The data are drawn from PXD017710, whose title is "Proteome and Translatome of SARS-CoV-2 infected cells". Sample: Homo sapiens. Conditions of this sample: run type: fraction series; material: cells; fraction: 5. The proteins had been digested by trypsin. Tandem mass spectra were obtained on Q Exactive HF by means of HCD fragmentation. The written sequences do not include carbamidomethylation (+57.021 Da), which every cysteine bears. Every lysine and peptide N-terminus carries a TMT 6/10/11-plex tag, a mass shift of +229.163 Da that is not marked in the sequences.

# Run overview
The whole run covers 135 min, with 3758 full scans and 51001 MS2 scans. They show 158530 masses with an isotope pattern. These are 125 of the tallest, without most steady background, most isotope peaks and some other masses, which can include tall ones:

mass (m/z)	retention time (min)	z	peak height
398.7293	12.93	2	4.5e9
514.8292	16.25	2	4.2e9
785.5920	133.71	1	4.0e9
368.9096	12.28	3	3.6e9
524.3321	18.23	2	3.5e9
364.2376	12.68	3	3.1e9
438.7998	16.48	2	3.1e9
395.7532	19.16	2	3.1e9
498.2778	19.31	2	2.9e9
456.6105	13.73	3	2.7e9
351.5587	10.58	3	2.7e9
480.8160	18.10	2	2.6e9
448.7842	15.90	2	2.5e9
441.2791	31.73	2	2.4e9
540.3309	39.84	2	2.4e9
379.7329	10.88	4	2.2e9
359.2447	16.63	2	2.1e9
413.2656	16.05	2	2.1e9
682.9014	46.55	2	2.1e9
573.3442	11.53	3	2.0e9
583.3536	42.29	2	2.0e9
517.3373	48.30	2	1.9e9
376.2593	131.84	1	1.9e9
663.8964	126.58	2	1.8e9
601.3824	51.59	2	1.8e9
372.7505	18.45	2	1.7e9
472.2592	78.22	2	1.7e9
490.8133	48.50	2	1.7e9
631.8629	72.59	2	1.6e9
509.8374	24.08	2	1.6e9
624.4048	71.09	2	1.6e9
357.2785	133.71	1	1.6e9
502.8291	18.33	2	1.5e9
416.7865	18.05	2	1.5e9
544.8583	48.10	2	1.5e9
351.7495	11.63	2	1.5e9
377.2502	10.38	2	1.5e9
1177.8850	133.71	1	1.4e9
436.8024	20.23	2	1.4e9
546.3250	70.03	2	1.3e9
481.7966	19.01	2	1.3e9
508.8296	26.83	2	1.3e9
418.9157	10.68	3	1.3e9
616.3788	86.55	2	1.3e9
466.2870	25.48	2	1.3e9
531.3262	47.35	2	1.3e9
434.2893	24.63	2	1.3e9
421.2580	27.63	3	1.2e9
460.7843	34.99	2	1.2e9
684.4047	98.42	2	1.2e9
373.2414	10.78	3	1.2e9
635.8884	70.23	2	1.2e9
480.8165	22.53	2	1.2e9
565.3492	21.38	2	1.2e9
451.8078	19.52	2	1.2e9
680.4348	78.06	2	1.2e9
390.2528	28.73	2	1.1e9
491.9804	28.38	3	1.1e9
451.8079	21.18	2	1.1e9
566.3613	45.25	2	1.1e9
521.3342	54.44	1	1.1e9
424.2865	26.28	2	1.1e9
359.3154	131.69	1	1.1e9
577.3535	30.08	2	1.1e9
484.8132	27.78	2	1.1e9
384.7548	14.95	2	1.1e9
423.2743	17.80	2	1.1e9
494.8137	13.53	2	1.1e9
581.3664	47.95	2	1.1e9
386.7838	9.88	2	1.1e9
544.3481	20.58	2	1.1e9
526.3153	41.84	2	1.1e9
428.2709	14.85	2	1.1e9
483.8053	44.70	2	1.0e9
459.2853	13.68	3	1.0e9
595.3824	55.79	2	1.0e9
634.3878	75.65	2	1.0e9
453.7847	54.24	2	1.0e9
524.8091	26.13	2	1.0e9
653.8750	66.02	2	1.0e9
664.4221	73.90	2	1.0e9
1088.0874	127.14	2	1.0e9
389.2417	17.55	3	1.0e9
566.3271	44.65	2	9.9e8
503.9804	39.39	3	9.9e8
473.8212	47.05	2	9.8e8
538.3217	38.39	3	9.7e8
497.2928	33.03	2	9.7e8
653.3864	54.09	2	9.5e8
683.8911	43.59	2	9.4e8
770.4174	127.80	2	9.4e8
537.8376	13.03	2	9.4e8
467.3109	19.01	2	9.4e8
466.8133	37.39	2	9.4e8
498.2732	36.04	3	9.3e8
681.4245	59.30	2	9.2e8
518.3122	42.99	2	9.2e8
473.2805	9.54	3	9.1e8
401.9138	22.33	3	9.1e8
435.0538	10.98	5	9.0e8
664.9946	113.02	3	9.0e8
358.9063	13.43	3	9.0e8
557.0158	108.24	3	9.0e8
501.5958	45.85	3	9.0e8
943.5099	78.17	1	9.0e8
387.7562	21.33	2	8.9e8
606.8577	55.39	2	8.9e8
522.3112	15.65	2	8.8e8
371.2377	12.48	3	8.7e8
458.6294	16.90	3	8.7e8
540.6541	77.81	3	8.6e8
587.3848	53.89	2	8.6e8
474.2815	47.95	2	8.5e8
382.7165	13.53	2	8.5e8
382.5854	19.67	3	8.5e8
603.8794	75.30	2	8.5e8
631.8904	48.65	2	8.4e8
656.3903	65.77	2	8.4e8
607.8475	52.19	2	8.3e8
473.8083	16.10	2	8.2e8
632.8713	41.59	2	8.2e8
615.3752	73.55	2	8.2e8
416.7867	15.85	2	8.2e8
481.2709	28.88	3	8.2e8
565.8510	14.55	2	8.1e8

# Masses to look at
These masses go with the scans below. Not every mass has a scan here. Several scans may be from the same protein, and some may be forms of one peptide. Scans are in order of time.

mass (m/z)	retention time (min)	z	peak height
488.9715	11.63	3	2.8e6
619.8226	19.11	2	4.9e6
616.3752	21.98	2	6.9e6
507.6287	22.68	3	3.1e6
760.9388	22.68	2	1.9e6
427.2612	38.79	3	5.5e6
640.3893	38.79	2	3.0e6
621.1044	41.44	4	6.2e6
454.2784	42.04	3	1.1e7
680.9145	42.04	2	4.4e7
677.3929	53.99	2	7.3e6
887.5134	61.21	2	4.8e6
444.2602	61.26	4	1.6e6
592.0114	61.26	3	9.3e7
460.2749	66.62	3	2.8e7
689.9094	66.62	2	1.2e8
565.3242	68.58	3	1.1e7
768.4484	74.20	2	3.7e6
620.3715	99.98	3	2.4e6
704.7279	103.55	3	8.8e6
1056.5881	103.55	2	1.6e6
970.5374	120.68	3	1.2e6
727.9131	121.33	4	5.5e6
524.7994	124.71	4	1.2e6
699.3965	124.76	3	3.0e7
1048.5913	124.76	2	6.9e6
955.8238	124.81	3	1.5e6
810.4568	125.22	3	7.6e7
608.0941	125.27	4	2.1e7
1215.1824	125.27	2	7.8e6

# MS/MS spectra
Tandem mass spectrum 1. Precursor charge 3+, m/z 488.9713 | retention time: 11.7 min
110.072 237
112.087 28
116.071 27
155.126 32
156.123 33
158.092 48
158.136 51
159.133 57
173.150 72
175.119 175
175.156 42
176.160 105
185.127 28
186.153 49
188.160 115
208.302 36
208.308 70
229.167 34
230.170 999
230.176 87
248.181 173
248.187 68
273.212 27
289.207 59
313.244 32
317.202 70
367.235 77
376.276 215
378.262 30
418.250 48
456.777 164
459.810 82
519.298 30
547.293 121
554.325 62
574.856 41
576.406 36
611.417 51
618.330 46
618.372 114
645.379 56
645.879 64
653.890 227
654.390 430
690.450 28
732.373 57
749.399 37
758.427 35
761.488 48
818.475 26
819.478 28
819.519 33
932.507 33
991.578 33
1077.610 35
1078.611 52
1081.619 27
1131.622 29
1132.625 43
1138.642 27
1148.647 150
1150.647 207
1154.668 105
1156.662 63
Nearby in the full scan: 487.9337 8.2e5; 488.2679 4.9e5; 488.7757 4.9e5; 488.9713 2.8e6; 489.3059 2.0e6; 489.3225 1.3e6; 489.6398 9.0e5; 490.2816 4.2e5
Hits:
- STEANKK, 90%
Marked peaks:
230.170,intact tag
376.276,y1
547.293,b3
459.810,y4^2
317.202,b1
289.207,a1
732.373,b5
418.250,b2
618.330,b4
574.856,y6^2
519.298,a3

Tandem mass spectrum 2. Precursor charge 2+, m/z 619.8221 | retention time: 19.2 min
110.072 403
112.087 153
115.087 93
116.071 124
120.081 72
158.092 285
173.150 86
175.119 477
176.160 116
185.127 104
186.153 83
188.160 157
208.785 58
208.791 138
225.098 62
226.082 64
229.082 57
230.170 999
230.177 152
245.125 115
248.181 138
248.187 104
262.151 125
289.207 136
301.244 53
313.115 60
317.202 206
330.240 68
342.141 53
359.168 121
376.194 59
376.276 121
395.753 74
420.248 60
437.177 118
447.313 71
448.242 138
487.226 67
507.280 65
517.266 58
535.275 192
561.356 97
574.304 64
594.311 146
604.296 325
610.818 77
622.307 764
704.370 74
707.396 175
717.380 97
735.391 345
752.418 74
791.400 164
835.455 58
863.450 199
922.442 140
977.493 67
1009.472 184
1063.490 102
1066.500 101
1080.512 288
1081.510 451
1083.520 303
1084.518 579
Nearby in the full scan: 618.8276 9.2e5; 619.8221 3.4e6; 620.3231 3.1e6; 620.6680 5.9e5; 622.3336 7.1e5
Hits:
- SMSSLQNSR, 99%
Marked peaks:
230.170,intact tag
622.307,b4
175.119,y1
735.391,b5
604.296,b4-18
158.092,y1-17
317.202,b1
863.450,b6
535.275,b3
707.396,a5
791.400,y7
112.087,imm R-17
594.311,a4
922.442,y8
448.242,b2
289.207,a1
262.151,y2
359.168,y3-17
245.125,y2-17
717.380,b5-18
610.818,precursor-18^2
704.370,y6
487.226,y4-17
977.493,b7
507.280,a3
420.248,a2
376.194,y3
517.266,b3-18
835.455,a6

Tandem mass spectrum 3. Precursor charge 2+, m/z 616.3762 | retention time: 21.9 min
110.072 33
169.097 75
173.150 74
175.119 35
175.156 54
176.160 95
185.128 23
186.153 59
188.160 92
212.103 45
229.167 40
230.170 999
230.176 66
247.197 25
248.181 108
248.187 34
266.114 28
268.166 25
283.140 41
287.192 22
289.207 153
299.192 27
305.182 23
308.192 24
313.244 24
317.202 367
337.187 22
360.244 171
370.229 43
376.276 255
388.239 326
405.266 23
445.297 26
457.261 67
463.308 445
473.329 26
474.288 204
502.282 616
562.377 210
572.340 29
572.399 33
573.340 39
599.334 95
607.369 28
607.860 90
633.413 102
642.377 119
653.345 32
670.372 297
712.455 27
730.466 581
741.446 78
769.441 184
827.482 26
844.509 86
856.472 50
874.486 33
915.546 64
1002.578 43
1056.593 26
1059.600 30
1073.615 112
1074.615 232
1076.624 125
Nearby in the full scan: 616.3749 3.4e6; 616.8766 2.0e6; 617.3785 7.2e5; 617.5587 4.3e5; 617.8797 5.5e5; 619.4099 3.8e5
Hits:
- SANPAVSK, 99%
Marked peaks:
230.170,intact tag
502.282,b3
730.466,y5
463.308,y2
317.202,b1
388.239,b2
670.372,b5
376.276,y1
562.377,y3
474.288,a3
769.441,b6
360.244,a2
289.207,a1
642.377,a5
633.413,y4
599.334,b4
607.860,precursor-17^2
844.509,y6
741.446,a6
169.097,int. PA
915.546,y7
856.472,b7
212.103,int. NP
370.229,b2-18
283.140,int. ANP
653.345,b5-17
607.369,precursor-18^2
712.455,y5-18
827.482,y6-17
445.297,y2-18
268.166,int. PAV

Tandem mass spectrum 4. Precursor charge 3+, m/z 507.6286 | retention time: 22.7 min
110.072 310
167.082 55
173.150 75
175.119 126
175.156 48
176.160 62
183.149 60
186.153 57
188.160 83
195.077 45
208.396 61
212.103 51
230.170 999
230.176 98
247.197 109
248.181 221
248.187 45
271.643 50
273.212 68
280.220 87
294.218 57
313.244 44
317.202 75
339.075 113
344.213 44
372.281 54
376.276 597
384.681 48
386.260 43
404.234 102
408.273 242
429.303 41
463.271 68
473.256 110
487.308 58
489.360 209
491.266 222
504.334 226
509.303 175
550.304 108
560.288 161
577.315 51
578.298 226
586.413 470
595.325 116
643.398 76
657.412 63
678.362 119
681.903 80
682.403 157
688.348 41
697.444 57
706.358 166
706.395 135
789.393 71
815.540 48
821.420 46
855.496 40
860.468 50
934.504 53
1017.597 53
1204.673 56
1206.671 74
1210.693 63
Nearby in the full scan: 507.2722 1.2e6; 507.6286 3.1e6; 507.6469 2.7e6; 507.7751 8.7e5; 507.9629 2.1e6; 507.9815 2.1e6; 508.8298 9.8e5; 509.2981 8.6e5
Hits:
- SSSSQTQPLK, 99%
Marked peaks:
230.170,intact tag
376.276,y1
586.413,y3
578.298,b4
491.266,b3
489.360,y2
706.358,b5
560.288,b4-18
678.362,a5
473.256,b3-18
550.304,a4
404.234,b2
317.202,b1
789.393,b6-18
463.271,a3
697.444,y4-17
1204.673,y9
688.348,b5-18

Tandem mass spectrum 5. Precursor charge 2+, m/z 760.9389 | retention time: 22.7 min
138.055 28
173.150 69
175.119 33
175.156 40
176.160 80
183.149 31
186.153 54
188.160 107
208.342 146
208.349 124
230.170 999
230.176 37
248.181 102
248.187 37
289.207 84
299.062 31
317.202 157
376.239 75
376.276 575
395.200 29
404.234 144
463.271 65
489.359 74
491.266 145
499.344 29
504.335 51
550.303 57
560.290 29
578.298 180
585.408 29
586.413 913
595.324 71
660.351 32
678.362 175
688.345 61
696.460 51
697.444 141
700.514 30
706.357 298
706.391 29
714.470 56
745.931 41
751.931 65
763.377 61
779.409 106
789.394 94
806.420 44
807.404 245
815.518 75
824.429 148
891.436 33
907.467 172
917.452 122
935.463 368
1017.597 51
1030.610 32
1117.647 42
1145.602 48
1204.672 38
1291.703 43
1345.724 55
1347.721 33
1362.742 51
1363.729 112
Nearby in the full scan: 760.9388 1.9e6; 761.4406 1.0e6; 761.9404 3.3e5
The same neutral mass as scan 4, at another charge and at about the same time. The peaks in common include scan 4's b2, b3, b4, b5, y1, y2, y3 and y9.
Hits:
- SSSSQTQPLK, 99%
Marked peaks:
230.170,intact tag
586.413,y3
376.276,y1
935.463,b7
706.357,b5
807.404,b6
578.298,b4
678.362,a5
907.467,a7
317.202,b1
491.266,b3
404.234,b2
697.444,y4-17
917.452,b7-18
779.409,a6
789.394,b6-18
289.207,a1
815.518,y5
376.239,a2
489.359,y2
751.931,precursor-18^2
463.271,a3
688.345,b5-18
550.303,a4
714.470,y4
696.460,y4-18
1145.602,b9
1117.647,y8
1204.672,y9
1030.610,y7
560.290,b4-18

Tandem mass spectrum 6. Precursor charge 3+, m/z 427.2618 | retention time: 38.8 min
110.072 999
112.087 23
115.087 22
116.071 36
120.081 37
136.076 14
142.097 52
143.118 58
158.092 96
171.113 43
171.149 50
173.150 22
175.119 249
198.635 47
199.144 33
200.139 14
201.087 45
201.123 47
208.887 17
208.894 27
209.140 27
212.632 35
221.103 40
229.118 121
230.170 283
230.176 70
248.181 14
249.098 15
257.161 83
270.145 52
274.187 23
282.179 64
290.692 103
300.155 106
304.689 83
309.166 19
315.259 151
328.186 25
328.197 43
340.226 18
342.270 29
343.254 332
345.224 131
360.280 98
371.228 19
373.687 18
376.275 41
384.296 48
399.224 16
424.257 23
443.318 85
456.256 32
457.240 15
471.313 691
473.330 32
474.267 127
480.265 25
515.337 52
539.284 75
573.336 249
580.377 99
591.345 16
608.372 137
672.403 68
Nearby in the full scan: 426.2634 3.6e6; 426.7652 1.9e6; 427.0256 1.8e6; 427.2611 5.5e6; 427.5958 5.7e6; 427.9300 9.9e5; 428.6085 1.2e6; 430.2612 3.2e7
Hits:
- IQHVVEAVR, 99%
Marked peaks:
110.072,imm H
471.313,b2
343.254,b1
230.170,intact tag
175.119,y1
573.336,y5
315.259,a1
608.372,b3
345.224,y3
474.267,y4
229.118,int. VE
300.155,int. VEA
580.377,a3
158.092,y1-17
443.318,a2
257.161,y2-17
304.689,b3^2
672.403,y6
143.118,int. AV-28
171.149,int. VV-28
201.123,int. VE-28
201.087,int. EA
171.113,int. AV
328.197,y3-17
199.144,int. VV
456.256,y4-18
328.186,int. VVE
112.087,imm R-17
274.187,y2
399.224,int. VVEA
591.345,b3-17
457.240,y4-17

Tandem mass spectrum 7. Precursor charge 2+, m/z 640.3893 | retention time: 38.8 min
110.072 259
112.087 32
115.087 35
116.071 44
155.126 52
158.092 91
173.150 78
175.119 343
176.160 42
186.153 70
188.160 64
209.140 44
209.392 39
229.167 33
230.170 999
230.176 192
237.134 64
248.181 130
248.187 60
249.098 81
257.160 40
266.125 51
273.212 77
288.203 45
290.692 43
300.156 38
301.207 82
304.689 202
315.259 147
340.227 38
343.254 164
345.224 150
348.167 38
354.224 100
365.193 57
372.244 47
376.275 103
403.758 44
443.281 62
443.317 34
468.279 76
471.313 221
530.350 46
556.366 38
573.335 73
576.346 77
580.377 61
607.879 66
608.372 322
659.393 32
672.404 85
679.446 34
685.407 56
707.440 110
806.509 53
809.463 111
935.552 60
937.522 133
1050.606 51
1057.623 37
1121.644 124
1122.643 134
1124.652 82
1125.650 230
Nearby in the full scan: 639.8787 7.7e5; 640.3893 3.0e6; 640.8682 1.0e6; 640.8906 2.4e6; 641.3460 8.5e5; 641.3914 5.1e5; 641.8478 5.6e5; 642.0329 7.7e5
The same neutral mass as scan 6, in a different charge state and at about the same time. Shared peaks include that scan's b1, b2, b3, y1, y3, y5 and y6.
Hits:
- IQHVVEAVR, 99%
Marked peaks:
230.170,intact tag
175.119,y1
608.372,b3
110.072,imm H
471.313,b2
343.254,b1
345.224,y3
315.259,a1
937.522,y8
809.463,y7
707.440,b4
354.224,b4^2
158.092,y1-17
672.404,y6
468.279,b6^2
573.335,y5
237.134,int. HV
580.377,a3
935.552,b6
365.193,int. QHV
806.509,b5
266.125,int. QH
209.140,int. HV-28
403.758,b5^2
257.160,y2-17
300.156,int. VEA
443.317,a2
679.446,a4
112.087,imm R-17

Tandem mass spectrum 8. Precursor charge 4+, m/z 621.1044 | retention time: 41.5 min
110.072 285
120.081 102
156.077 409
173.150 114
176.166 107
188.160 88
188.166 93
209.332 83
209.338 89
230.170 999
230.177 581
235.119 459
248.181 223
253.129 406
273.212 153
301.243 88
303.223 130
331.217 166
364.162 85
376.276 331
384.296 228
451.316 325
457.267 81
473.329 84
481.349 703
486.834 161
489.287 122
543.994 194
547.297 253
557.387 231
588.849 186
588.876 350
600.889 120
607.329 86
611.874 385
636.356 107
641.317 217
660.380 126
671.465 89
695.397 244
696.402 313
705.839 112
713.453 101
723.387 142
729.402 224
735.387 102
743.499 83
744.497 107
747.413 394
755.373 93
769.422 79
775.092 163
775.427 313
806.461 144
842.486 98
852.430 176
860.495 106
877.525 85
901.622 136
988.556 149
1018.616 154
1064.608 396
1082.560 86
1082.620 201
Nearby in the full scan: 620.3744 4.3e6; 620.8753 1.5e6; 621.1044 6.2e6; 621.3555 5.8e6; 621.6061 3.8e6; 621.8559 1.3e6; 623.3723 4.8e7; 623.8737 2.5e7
Hits:
- TASFSESRADEVAPAKK, 99%
Marked peaks:
230.170,intact tag
376.276,y1
451.316,y4^2
695.397,a5
641.317,b10^2
543.994,y11^3
852.430,b6
331.217,b1
486.834,y5^2
723.387,b5
901.622,y4
303.223,a1
489.287,b3
600.889,y7^2
705.839,b11^2
636.356,b4
120.081,imm F
755.373,b12^2

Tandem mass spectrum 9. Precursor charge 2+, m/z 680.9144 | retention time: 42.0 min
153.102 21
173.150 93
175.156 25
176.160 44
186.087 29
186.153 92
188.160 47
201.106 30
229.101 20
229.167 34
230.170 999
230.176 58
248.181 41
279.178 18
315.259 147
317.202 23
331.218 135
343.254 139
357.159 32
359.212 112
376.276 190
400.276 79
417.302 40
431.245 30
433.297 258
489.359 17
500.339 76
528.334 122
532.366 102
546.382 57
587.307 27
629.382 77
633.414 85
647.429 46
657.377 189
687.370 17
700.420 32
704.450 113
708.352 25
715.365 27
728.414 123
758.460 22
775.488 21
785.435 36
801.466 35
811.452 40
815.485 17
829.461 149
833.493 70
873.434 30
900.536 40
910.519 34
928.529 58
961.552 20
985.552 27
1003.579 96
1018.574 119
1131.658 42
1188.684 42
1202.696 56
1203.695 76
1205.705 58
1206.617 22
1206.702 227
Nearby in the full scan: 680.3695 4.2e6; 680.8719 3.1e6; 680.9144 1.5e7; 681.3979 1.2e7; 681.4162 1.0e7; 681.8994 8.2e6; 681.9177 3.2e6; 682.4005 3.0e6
Hits:
- LGQEATVGK, 99%
Marked peaks:
230.170,intact tag
433.297,y2
376.276,y1
657.377,b4
829.461,b6
315.259,a1
343.254,b1
728.414,b5
528.334,b3
1018.574,y8
704.450,y5
532.366,y3
633.414,y4
400.276,b2
629.382,a4
500.339,a3
833.493,y6
928.529,b7
811.452,b6-18
900.536,a7
801.466,a6
910.519,b7-18
700.420,a5
186.087,int. GQ
985.552,b8
961.552,y7
815.485,y6-18
Probable co-eluting peptide: EPMQTGIK, charge 2, m/z 681.40; its peaks: y2 489.359, y3 546.382, b3 587.307, y4 647.429, b4 715.365, y5 775.488, b6 873.434, y7 1003.579

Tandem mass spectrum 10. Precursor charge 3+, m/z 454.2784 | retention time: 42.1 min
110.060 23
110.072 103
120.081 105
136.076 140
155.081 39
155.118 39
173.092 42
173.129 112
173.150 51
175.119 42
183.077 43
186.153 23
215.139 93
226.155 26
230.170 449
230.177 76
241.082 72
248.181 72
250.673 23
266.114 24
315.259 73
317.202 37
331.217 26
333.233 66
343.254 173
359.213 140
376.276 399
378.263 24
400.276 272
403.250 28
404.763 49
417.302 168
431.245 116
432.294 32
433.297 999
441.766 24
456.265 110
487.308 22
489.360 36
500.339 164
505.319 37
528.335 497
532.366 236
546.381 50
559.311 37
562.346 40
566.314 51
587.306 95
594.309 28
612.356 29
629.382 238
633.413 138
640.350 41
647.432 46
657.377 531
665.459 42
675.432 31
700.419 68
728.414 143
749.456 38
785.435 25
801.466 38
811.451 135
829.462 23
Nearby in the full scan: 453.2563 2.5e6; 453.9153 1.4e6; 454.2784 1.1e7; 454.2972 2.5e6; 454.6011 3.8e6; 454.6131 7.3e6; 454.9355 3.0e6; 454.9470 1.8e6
The same neutral mass as scan 9, at another charge and at about the same time. Shared peaks include scan 9's b3, b4, b5, b6, y1, y2, y3 and y4.
Hits:
- LGQEATVGK, 99%
Marked peaks:
433.297,y2
657.377,b4
528.335,b3
230.170,intact tag
376.276,y1
400.276,b2
629.382,a4
532.366,y3
343.254,b1
500.339,a3
728.414,b5
633.413,y4
811.451,b6-18
315.259,a1
700.419,a5
173.092,int. AT
640.350,b4-17
155.081,int. AT-18
801.466,a6
829.462,b6

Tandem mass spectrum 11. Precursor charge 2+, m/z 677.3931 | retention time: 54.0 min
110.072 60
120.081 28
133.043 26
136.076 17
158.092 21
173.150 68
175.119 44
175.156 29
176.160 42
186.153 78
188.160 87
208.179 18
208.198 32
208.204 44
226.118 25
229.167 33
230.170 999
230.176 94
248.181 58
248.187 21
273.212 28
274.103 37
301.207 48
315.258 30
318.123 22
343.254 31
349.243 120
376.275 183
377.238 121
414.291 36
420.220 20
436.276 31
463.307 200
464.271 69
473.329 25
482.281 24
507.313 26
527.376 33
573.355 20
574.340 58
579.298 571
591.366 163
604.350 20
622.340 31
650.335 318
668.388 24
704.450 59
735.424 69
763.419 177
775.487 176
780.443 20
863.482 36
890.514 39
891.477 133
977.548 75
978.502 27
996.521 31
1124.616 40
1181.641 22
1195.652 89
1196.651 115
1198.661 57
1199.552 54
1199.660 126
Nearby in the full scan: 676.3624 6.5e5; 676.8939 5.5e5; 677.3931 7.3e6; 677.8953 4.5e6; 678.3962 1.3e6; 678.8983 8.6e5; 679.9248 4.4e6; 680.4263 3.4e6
Hits:
- FSDAIQSK, 99%
Marked peaks:
230.170,intact tag
579.298,b3
650.335,b4
463.307,y2
376.275,y1
763.419,b5
775.487,y5
591.366,y3
891.477,b6
377.238,b1
349.243,a1
977.548,y7
464.271,b2
735.424,a5
704.450,y4
574.340,y3-17
890.514,y6
274.103,int. SDA
863.482,a6
622.340,a4
436.276,a2
120.081,imm F
978.502,b7
668.388,precursor-18^2
573.355,y3-18

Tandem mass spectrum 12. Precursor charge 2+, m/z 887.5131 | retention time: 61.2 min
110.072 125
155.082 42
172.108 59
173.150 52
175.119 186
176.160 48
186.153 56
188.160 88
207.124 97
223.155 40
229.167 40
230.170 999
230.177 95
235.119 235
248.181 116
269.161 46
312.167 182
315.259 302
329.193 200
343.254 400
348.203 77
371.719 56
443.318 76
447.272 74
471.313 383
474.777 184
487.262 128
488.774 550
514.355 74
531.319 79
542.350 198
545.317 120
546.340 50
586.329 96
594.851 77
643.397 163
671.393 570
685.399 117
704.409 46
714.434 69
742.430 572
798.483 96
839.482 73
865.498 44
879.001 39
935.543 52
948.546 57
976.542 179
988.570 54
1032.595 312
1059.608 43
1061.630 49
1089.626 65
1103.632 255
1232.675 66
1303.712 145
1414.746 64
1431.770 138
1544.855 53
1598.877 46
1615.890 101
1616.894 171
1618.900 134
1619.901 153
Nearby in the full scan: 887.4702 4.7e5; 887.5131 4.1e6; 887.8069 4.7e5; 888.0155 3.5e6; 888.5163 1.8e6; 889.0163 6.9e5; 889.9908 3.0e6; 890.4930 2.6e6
Hits:
- LQAEAPHIVVGTPGR, 99%
Marked peaks:
230.170,intact tag
742.430,b5
671.393,b4
488.774,b7^2
343.254,b1
471.313,b2
1032.595,y10
315.259,a1
1103.632,y11
235.119,int. PH
329.193,y3
542.350,b3
175.119,y1
312.167,y3-17
976.542,b7
643.397,a4
1303.712,y13
1431.770,y14
487.262,y5
110.072,imm H
545.317,b8^2
685.399,y7
207.124,int. PH-28
798.483,y8
586.329,y6
348.203,int. PHI
594.851,b9^2
443.318,a2
514.355,a3
447.272,int. PHIV
839.482,b6
714.434,a5
1232.675,y12
1089.626,b8
1414.746,y14-17
948.546,a7
935.543,y9
546.340,int. PHIVV
1061.630,a8
155.082,int. PG
879.001,precursor-17^2

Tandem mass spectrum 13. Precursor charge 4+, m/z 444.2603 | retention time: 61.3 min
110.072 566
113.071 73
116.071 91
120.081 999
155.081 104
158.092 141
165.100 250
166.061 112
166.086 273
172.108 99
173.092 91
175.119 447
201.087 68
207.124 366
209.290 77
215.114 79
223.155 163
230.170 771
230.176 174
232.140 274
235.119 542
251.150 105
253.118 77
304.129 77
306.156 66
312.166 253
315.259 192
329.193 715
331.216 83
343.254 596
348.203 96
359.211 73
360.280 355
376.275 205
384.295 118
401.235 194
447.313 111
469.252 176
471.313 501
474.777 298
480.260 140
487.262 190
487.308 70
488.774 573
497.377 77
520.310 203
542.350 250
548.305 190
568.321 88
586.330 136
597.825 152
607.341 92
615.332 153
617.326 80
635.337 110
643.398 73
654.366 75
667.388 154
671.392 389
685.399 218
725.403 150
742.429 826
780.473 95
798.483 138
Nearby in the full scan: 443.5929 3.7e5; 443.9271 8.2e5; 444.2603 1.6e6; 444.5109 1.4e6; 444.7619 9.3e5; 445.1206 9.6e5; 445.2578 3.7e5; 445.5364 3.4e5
Same neutral mass as scan 12, at another charge and at about the same time. Recurring here: that scan's b5, b7^2, y1, y3, y5, y6, y7 and y8.
Hits:
- LQAEAPHIVVGTPGR, 99%
Marked peaks:
742.429,b5
230.170,intact tag
329.193,y3
343.254,b1
488.774,b7^2
110.072,imm H
235.119,int. PH
471.313,b2
175.119,y1
671.392,b4
207.124,int. PH-28
232.140,y2
312.166,y3-17
542.350,b3
165.100,y3^2
685.399,y7
315.259,a1
487.262,y5
469.252,y5-18
223.155,int. HI-28
667.388,y7-18
725.403,b5-17
158.092,y1-17
480.260,b7-17^2
798.483,y8
586.330,y6
251.150,int. HI
155.081,int. PG
348.203,int. PHI
780.473,y8-18
173.092,int. AE-28
568.321,y6-18
215.114,y2-17
654.366,b4-17
643.398,a4
201.087,int. AE
306.156,int. APH

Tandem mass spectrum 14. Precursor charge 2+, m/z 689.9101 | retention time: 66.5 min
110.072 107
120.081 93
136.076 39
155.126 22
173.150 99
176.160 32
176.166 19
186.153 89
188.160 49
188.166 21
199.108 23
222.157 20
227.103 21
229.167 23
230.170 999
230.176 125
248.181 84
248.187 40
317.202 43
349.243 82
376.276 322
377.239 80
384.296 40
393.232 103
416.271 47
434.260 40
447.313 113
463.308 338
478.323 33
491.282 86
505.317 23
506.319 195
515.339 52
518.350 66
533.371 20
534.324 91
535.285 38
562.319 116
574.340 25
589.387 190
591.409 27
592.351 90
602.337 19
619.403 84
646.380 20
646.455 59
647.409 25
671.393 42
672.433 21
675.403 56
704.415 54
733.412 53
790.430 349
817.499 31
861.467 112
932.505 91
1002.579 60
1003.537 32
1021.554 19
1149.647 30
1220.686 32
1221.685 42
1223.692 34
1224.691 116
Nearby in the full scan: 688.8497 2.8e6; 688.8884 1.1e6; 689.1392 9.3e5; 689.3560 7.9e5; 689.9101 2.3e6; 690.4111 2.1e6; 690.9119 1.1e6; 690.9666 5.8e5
Hits:
- FGGALDAAAK, 99%
Marked peaks:
230.170,intact tag
790.430,b6
376.276,y1
589.387,y4
562.319,b4
447.313,y2
861.467,b7
120.081,imm F
534.324,a4
932.505,b8
491.282,b3
349.243,a1
377.239,b1
518.350,y3
1002.579,y9
675.403,b5
704.415,y5
434.260,b2
1003.537,b9
817.499,y6
647.409,a5

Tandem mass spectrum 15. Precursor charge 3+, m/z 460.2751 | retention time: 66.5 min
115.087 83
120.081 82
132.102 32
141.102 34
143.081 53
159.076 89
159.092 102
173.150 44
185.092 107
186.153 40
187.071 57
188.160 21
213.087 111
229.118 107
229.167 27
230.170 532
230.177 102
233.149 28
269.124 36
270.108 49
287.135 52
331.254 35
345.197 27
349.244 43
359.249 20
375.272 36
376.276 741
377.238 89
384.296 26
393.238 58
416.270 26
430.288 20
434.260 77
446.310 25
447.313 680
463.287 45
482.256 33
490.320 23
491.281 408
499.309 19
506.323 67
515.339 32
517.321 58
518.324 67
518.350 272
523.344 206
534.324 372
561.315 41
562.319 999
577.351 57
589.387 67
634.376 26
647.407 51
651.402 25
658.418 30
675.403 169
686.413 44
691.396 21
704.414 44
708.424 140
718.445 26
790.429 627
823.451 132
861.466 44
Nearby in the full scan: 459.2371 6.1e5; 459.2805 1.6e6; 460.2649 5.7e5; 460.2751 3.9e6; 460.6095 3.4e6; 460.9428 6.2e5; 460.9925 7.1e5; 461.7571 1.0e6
Same neutral mass as scan 14, in a different charge state and at about the same time. Shared peaks include that scan's b5, b6, b7, y1, y2, y3, y4 and y5.
Hits:
- FGGALDAAAK, 99%
Marked peaks:
562.319,b4
376.276,y1
447.313,y2
790.429,b6
230.170,intact tag
491.281,b3
534.324,a4
518.350,y3
675.403,b5
229.118,int. LD
377.238,b1
159.076,int. DA-28
115.087,int. AA-28
120.081,imm F
434.260,b2
589.387,y4
187.071,int. DA
143.081,int. AA
647.407,a5
463.287,a3
704.414,y5
861.466,b7
349.244,a1
359.249,y1-17
430.288,y2-17

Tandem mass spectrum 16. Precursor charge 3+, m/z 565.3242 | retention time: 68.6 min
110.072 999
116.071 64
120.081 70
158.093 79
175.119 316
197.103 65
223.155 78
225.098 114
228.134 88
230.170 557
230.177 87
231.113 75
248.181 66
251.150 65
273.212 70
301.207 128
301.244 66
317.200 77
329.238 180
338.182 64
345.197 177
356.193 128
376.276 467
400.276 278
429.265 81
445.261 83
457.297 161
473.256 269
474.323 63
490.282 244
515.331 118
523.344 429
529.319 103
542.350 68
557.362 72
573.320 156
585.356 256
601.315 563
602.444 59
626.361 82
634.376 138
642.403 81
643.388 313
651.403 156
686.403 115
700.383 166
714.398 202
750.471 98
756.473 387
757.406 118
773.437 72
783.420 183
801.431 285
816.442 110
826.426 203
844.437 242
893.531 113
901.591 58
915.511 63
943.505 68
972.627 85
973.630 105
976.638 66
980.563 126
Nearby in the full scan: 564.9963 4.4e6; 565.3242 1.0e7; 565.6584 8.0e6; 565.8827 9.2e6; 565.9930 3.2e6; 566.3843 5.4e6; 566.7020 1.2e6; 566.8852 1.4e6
Hits:
- DQQLSHLQNLIR, 99%
Marked peaks:
110.072,imm H
601.315,b3
230.170,intact tag
756.473,y6
175.119,y1
643.388,y5
801.431,b5
473.256,b2
714.398,b4
783.420,b5-18
345.197,b1
573.320,a3
356.193,int. LQN
980.563,y8
515.331,y4
686.403,a4
225.098,int. SH
893.531,y7
228.134,int. NL
445.261,a2
626.361,y5-17
158.093,y1-17
223.155,int. HL-28
317.200,a1
773.437,a5
251.150,int. HL
197.103,int. SH-28
338.182,int. LSH

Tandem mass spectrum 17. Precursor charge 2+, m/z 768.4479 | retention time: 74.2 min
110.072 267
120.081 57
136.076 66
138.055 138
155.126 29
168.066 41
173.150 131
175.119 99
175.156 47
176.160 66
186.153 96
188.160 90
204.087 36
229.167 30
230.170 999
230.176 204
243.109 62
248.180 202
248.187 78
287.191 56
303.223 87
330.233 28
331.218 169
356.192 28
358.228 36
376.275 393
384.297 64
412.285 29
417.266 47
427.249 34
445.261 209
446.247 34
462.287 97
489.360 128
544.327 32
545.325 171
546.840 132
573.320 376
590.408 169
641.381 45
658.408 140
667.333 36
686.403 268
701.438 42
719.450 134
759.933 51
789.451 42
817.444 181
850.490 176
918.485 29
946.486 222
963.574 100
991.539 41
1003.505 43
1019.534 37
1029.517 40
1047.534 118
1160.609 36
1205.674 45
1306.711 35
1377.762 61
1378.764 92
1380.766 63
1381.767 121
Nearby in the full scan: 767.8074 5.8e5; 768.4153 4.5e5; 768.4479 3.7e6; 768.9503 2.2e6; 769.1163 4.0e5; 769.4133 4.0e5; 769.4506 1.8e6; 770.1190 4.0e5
Hits:
- TNQLMETLK, 99%
Marked peaks:
230.170,intact tag
376.275,y1
573.320,b3
686.403,b4
946.486,b6
445.261,b2
817.444,b5
850.490,y5
545.325,a3
590.408,y3
331.218,b1
658.408,a4
719.450,y4
489.360,y2
1047.534,b7
963.574,y6
303.223,a1
243.109,int. NQ
759.933,precursor-17^2
417.266,a2
1205.674,y8
701.438,y4-18
789.451,a5
1029.517,b7-18
1019.534,a7
1160.609,b8
427.249,b2-18
356.192,int. NQL

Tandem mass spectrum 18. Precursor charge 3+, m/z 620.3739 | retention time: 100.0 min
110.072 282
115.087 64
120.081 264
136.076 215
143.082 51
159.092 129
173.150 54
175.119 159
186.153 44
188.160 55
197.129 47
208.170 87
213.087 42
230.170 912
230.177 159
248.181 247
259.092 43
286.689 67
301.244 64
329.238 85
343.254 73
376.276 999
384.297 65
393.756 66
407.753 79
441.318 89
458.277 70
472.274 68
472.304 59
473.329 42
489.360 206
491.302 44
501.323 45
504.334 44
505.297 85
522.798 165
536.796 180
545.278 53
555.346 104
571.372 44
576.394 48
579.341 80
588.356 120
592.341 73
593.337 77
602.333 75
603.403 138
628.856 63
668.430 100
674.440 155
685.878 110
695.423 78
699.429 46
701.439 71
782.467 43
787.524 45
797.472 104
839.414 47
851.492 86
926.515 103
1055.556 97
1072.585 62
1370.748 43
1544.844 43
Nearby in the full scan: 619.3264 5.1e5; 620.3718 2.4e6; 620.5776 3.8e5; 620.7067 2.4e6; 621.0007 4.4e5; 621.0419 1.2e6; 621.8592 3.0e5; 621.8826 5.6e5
Hits:
- VSRLEEELANLK, 99%
Marked peaks:
376.276,y1
230.170,intact tag
489.360,y2
536.796,b7^2
674.440,y4
603.403,y3
685.878,b10^2
797.472,b5-17
555.346,b3-17
926.515,b6-17
668.430,b4-17
1055.556,b7-17
329.238,b1
407.753,b5^2
593.337,b8^2
472.274,b6^2
286.689,b3^2
301.244,a1
628.856,b9^2
1072.585,b7
787.524,y5
1370.748,b10

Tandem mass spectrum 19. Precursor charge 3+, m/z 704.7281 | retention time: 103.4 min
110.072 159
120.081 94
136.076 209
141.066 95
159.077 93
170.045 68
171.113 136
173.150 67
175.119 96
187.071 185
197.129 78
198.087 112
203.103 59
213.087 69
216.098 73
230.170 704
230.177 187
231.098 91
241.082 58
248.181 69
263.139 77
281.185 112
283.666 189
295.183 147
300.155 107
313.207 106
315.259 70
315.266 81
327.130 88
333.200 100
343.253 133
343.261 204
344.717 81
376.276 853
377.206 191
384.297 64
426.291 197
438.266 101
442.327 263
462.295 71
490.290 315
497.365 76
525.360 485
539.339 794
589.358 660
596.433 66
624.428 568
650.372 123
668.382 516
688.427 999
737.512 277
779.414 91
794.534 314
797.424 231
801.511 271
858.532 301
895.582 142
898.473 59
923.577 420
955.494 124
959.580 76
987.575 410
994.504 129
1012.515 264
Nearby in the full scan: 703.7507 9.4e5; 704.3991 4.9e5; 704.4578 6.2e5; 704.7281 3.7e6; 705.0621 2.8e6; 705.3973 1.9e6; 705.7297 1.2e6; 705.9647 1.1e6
Hits:
- M[Oxidation]IVVLGEIGGTEEYK, 99%
Marked peaks:
688.427,b4
376.276,y1
539.339,y2
230.170,intact tag
589.358,b3
624.428,b4-64
668.382,y3
525.360,b3-64
923.577,b7-64
987.575,b7
490.290,b2
794.534,b6-64
858.532,b6
737.512,b5-64
801.511,b5
1012.515,y7
797.424,y4
136.076,imm Y
426.291,b2-64
377.206,b1
187.071,int. GE
171.113,int. LG
994.504,y7-18
955.494,y6
650.372,y3-18
198.087,int. GGT-18
300.155,int. LGE
141.066,int. GT-18
159.077,int. GT
779.414,y4-18
231.098,int. TE
959.580,a7
216.098,int. GGT
462.295,a2
213.087,int. TE-18
898.473,y5
203.103,int. TE-28

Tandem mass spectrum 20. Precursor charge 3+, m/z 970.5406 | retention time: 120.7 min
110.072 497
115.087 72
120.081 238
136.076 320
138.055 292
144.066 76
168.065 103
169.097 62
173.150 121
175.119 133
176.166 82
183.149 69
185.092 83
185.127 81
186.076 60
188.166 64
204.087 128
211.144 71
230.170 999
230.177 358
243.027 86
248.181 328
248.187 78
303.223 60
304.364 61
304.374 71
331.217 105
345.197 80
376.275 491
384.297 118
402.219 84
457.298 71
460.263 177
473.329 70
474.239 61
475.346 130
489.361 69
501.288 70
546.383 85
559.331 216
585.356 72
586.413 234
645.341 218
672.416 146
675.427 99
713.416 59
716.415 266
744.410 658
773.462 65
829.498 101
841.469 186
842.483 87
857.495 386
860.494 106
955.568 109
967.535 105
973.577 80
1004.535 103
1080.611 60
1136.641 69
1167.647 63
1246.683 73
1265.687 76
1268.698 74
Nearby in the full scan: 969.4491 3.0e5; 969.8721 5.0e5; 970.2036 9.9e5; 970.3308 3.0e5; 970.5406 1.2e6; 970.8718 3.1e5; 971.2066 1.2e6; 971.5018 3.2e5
Hits:
- NLQQQYLQ[Deamidated]INQEITELHPLK, 30%
- NLQQQYLQIN[Deamidated]QEITELHPLK, 30%
- NLQQQYLQINQ[Deamidated]EITELHPLK, 10%
Marked peaks for the first candidate:
230.170,intact tag
110.072,imm H
376.275,y1
136.076,imm Y
586.413,y3
841.469,b5
1004.535,b6
585.356,b3
457.298,b2
489.361,y2
713.416,b4

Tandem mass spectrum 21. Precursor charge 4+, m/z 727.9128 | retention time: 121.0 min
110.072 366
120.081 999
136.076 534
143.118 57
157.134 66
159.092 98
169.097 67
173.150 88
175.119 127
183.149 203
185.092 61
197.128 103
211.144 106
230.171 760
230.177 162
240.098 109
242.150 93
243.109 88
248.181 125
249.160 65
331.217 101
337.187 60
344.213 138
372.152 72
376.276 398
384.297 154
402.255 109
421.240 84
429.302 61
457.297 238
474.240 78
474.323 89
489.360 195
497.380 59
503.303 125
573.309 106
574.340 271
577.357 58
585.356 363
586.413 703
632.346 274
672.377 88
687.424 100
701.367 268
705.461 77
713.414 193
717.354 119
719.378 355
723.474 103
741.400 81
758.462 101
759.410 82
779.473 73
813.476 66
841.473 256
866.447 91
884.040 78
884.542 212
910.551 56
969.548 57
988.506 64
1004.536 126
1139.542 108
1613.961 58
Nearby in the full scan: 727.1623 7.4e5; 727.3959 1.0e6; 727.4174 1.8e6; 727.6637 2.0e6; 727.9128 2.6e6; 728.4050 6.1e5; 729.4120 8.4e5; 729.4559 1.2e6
Hits:
- NLQQQYLQINQEITELHPLK, 99%
Marked peaks:
230.171,intact tag
586.413,y3
136.076,imm Y
376.276,y1
110.072,imm H
585.356,b3
841.473,b5
457.297,b2
489.360,y2
713.414,b4
344.213,b1
1004.536,b6
723.474,y4
705.461,y4-18
372.152,int. NQE
813.476,a5
429.302,a2

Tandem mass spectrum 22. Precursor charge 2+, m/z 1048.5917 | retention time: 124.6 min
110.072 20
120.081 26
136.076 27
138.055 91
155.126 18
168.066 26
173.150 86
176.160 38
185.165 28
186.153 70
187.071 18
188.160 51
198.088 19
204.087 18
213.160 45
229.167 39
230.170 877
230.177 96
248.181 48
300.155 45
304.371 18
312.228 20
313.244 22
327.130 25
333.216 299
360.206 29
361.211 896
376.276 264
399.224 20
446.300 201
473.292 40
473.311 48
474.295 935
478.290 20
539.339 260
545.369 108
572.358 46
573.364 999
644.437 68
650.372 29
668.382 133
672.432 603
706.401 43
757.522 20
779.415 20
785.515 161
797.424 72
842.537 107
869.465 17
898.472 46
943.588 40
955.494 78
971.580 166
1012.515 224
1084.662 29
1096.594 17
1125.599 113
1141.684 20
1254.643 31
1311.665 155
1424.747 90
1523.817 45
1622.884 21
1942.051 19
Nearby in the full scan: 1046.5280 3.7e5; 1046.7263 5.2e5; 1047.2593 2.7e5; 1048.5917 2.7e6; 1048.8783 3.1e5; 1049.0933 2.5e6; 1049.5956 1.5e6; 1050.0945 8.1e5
Against scan 19, the neutral mass is about 15.99 Da lighter. The peaks in common include that scan's y1, y2, y3, y4, y5, y6 and y7. Moved by the same mass: that scan's b1 to 361.211, b2 to 474.295, b3 to 573.364, b4 to 672.432, b5 to 785.515.
Hits:
- MIVVLGEIGGTEEYK, 99%
Marked peaks:
573.364,b3
474.295,b2
361.211,b1
230.170,intact tag
672.432,b4
333.216,a1
376.276,y1
539.339,y2
1012.515,y7
446.300,a2
971.580,b7
785.515,b5
1311.665,y10
668.382,y3
1125.599,y8
545.369,a3
842.537,b6
1424.747,y11
955.494,y6
797.424,y4
644.437,a4
898.472,y5
300.155,int. LGE
1523.817,y12
213.160,int. IV
943.588,a7
1254.643,y9
650.372,y3-18
1084.662,b8
185.165,int. IV-28
136.076,imm Y
1622.884,y13
1141.684,b9
757.522,a5
312.228,int. IVV
779.415,y4-18
399.224,int. VLGE
187.071,int. GE

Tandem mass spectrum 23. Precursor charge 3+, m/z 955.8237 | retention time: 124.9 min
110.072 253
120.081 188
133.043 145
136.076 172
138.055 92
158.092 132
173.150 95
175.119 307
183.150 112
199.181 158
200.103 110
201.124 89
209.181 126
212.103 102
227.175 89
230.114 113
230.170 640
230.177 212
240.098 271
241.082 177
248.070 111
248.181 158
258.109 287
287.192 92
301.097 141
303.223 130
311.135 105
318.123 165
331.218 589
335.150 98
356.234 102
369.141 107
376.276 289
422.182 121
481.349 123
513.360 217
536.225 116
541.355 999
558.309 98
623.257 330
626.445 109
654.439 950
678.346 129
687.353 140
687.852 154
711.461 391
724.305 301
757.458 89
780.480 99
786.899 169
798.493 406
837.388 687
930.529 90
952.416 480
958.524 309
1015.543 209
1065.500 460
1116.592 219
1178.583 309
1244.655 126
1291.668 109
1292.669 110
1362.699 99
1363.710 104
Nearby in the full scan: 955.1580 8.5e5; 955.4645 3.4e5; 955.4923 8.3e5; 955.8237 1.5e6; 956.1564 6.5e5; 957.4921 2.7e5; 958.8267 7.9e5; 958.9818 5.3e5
Hits:
- TPIIGSCGTQEQALLIDLTSNSCR selected as M+2, 99%
Marked peaks:
541.355,b3
654.439,b4
837.388,y7
230.170,intact tag
331.218,b1
952.416,y8
1065.500,y9
798.493,b6
711.461,b5
623.257,y5
1178.583,y10
958.524,b7
175.119,y1
724.305,y6
258.109,int. QE
240.098,int. QE-18
1116.592,b9
513.360,a3
1015.543,b8
318.123,y2-17
199.181,int. II-28
133.043,imm C(cam)
158.092,y1-17
303.223,a1
1244.655,b10
422.182,y3
536.225,y4
230.114,int. TQ
248.070,int. SC
1292.669,y11 isotope
200.103,int. QA
626.445,a4
1291.668,y11
1363.710,y12 isotope
212.103,int. TQ-18
780.480,b6-18
1362.699,y12
335.150,y2
930.529,a7
227.175,int. II

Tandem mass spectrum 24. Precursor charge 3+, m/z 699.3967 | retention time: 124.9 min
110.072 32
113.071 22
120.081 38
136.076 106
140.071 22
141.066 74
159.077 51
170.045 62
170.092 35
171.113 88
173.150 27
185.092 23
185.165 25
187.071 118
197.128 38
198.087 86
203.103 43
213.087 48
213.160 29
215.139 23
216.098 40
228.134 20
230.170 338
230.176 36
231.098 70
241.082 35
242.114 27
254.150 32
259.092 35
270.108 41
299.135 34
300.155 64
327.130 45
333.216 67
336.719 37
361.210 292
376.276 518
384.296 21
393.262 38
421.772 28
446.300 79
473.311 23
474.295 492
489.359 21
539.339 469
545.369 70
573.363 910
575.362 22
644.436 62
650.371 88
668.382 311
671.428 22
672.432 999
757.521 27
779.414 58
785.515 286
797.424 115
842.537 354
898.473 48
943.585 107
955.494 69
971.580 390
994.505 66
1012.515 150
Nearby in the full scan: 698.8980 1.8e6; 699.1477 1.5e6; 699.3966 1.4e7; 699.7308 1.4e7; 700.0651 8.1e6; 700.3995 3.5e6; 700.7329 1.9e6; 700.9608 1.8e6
The same neutral mass as scan 22, in a different charge state and at about the same time. Recurring here: that scan's b7, y1, y2, y3, y4, y5, y6 and y7.
Hits:
- MIVVLGEIGGTEEYK, 99%
Marked peaks:
672.432,b4
573.363,b3
376.276,y1
474.295,b2
539.339,y2
971.580,b7
842.537,b6
230.170,intact tag
668.382,y3
361.210,b1
785.515,b5
1012.515,y7
187.071,int. GE
797.424,y4
943.585,a7
136.076,imm Y
171.113,int. LG
650.371,y3-18
198.087,int. GGT-18
446.300,a2
141.066,int. GT-18
231.098,int. TE
545.369,a3
955.494,y6
333.216,a1
994.505,y7-18
300.155,int. LGE
644.436,a4
779.414,y4-18
159.077,int. GT
898.473,y5
213.087,int. TE-18
203.103,int. TE-28
216.098,int. GGT
259.092,int. EE
241.082,int. EE-18
213.160,int. IV
757.521,a5
185.165,int. IV-28
228.134,int. IGG

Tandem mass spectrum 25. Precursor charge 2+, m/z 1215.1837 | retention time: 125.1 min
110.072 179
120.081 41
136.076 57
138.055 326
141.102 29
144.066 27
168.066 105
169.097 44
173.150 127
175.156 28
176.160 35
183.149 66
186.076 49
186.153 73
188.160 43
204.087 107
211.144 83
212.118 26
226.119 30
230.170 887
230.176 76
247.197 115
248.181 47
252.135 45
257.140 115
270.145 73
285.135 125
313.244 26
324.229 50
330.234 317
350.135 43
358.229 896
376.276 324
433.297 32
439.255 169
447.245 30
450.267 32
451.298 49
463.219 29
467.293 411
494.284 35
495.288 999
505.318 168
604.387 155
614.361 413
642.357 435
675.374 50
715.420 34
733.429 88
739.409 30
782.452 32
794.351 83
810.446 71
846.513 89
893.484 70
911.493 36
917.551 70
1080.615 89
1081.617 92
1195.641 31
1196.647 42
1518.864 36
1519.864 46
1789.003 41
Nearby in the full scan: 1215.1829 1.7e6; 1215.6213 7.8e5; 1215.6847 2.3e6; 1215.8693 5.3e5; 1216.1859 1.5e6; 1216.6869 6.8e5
Hits:
- QHFPATPLLDYALEVEK, 99%
Marked peaks:
495.288,b2
358.229,b1
230.170,intact tag
642.357,b3
614.361,a3
467.293,a2
376.276,y1
330.234,a1
110.072,imm H
439.255,int. PLLD
505.318,y2
604.387,y3
285.135,int. HF
257.140,int. HF-28
1081.617,y7 isotope
846.513,y5
1080.615,y7
733.429,y4
211.144,int. PL
270.145,int. PAT
810.446,b5
917.551,y6
893.484,b6-18
183.149,int. PL-28
136.076,imm Y
675.374,b10^2
324.229,int. PLL
1519.864,y11 isotope
252.135,int. PAT-18
169.097,int. PA
350.135,int. DYA
1196.647,y8 isotope
120.081,imm F
911.493,b6
1518.864,y11
715.420,y4-18
782.452,a5
1195.641,y8
739.409,b4
463.219,int. LDYA
141.102,int. PA-28

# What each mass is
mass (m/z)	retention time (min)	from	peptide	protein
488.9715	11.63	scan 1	STEANKK	GOLGB1
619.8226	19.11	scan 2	SMSSLQNSR	GOLGB1
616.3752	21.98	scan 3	SANPAVSK	GOLGB1
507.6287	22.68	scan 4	SSSSQTQPLK	GOLGB1
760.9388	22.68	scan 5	SSSSQTQPLK	GOLGB1
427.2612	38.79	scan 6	IQHVVEAVR	GOLGB1
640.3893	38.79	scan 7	IQHVVEAVR	GOLGB1
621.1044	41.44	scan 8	TASFSESRADEVAPAKK	ACLY
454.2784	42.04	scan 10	LGQEATVGK	ACLY
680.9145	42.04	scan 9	LGQEATVGK	ACLY
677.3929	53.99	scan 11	FSDAIQSK	GOLGB1
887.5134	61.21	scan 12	LQAEAPHIVVGTPGR	EIF4A2
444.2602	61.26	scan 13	LQAEAPHIVVGTPGR	EIF4A2
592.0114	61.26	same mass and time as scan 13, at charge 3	LQAEAPHIVVGTPGR	EIF4A2
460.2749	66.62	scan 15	FGGALDAAAK	ACLY
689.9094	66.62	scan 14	FGGALDAAAK	ACLY
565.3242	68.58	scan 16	DQQLSHLQNLIR	GOLGB1
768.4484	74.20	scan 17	TNQLMETLK	GOLGB1
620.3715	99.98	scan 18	VSRLEEELANLK	GOLGB1
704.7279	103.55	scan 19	M[Oxidation]IVVLGEIGGTEEYK	ACLY
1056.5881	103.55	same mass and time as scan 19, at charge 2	M[Oxidation]IVVLGEIGGTEEYK	ACLY
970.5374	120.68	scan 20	NLQQQYLQ[Deamidated]INQEITELHPLK (only a guess)	GOLGB1, if the peptide is right
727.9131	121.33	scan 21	NLQQQYLQINQEITELHPLK	GOLGB1
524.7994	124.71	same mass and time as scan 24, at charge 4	MIVVLGEIGGTEEYK	ACLY
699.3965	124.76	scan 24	MIVVLGEIGGTEEYK	ACLY
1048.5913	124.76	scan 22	MIVVLGEIGGTEEYK	ACLY
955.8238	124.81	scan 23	TPIIGSCGTQEQALLIDLTSNSCR selected as M+2	GOLGB1
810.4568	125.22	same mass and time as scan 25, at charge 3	QHFPATPLLDYALEVEK	ACLY
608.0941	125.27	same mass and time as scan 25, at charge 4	QHFPATPLLDYALEVEK	ACLY
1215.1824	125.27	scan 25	QHFPATPLLDYALEVEK	ACLY

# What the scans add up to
- Scans 1, 2, 3, 4, 5, 6, 7, 11, 16, 17, 18, 21 and 23: 11 peptides of Golgin subfamily B member 1 (GOLGB1, Q14789). These scans cover residues 1009-1020, 1632-1640, 1652-1658, 1820-1827, 2215-2222, 2438-2446, 2739-2747, 2899-2918, 2978-2989, 2993-3002 and 3191-3214 of its 3259 residues. Scan 20 may belong here too.
- Scans 8, 9, 10, 14, 15, 19, 22, 24 and 25: 5 peptides of ATP-citrate synthase (ACLY, P53396). These scans cover residues 89-97, 453-469, 712-726, 935-944 and 996-1012 of its 1101 residues.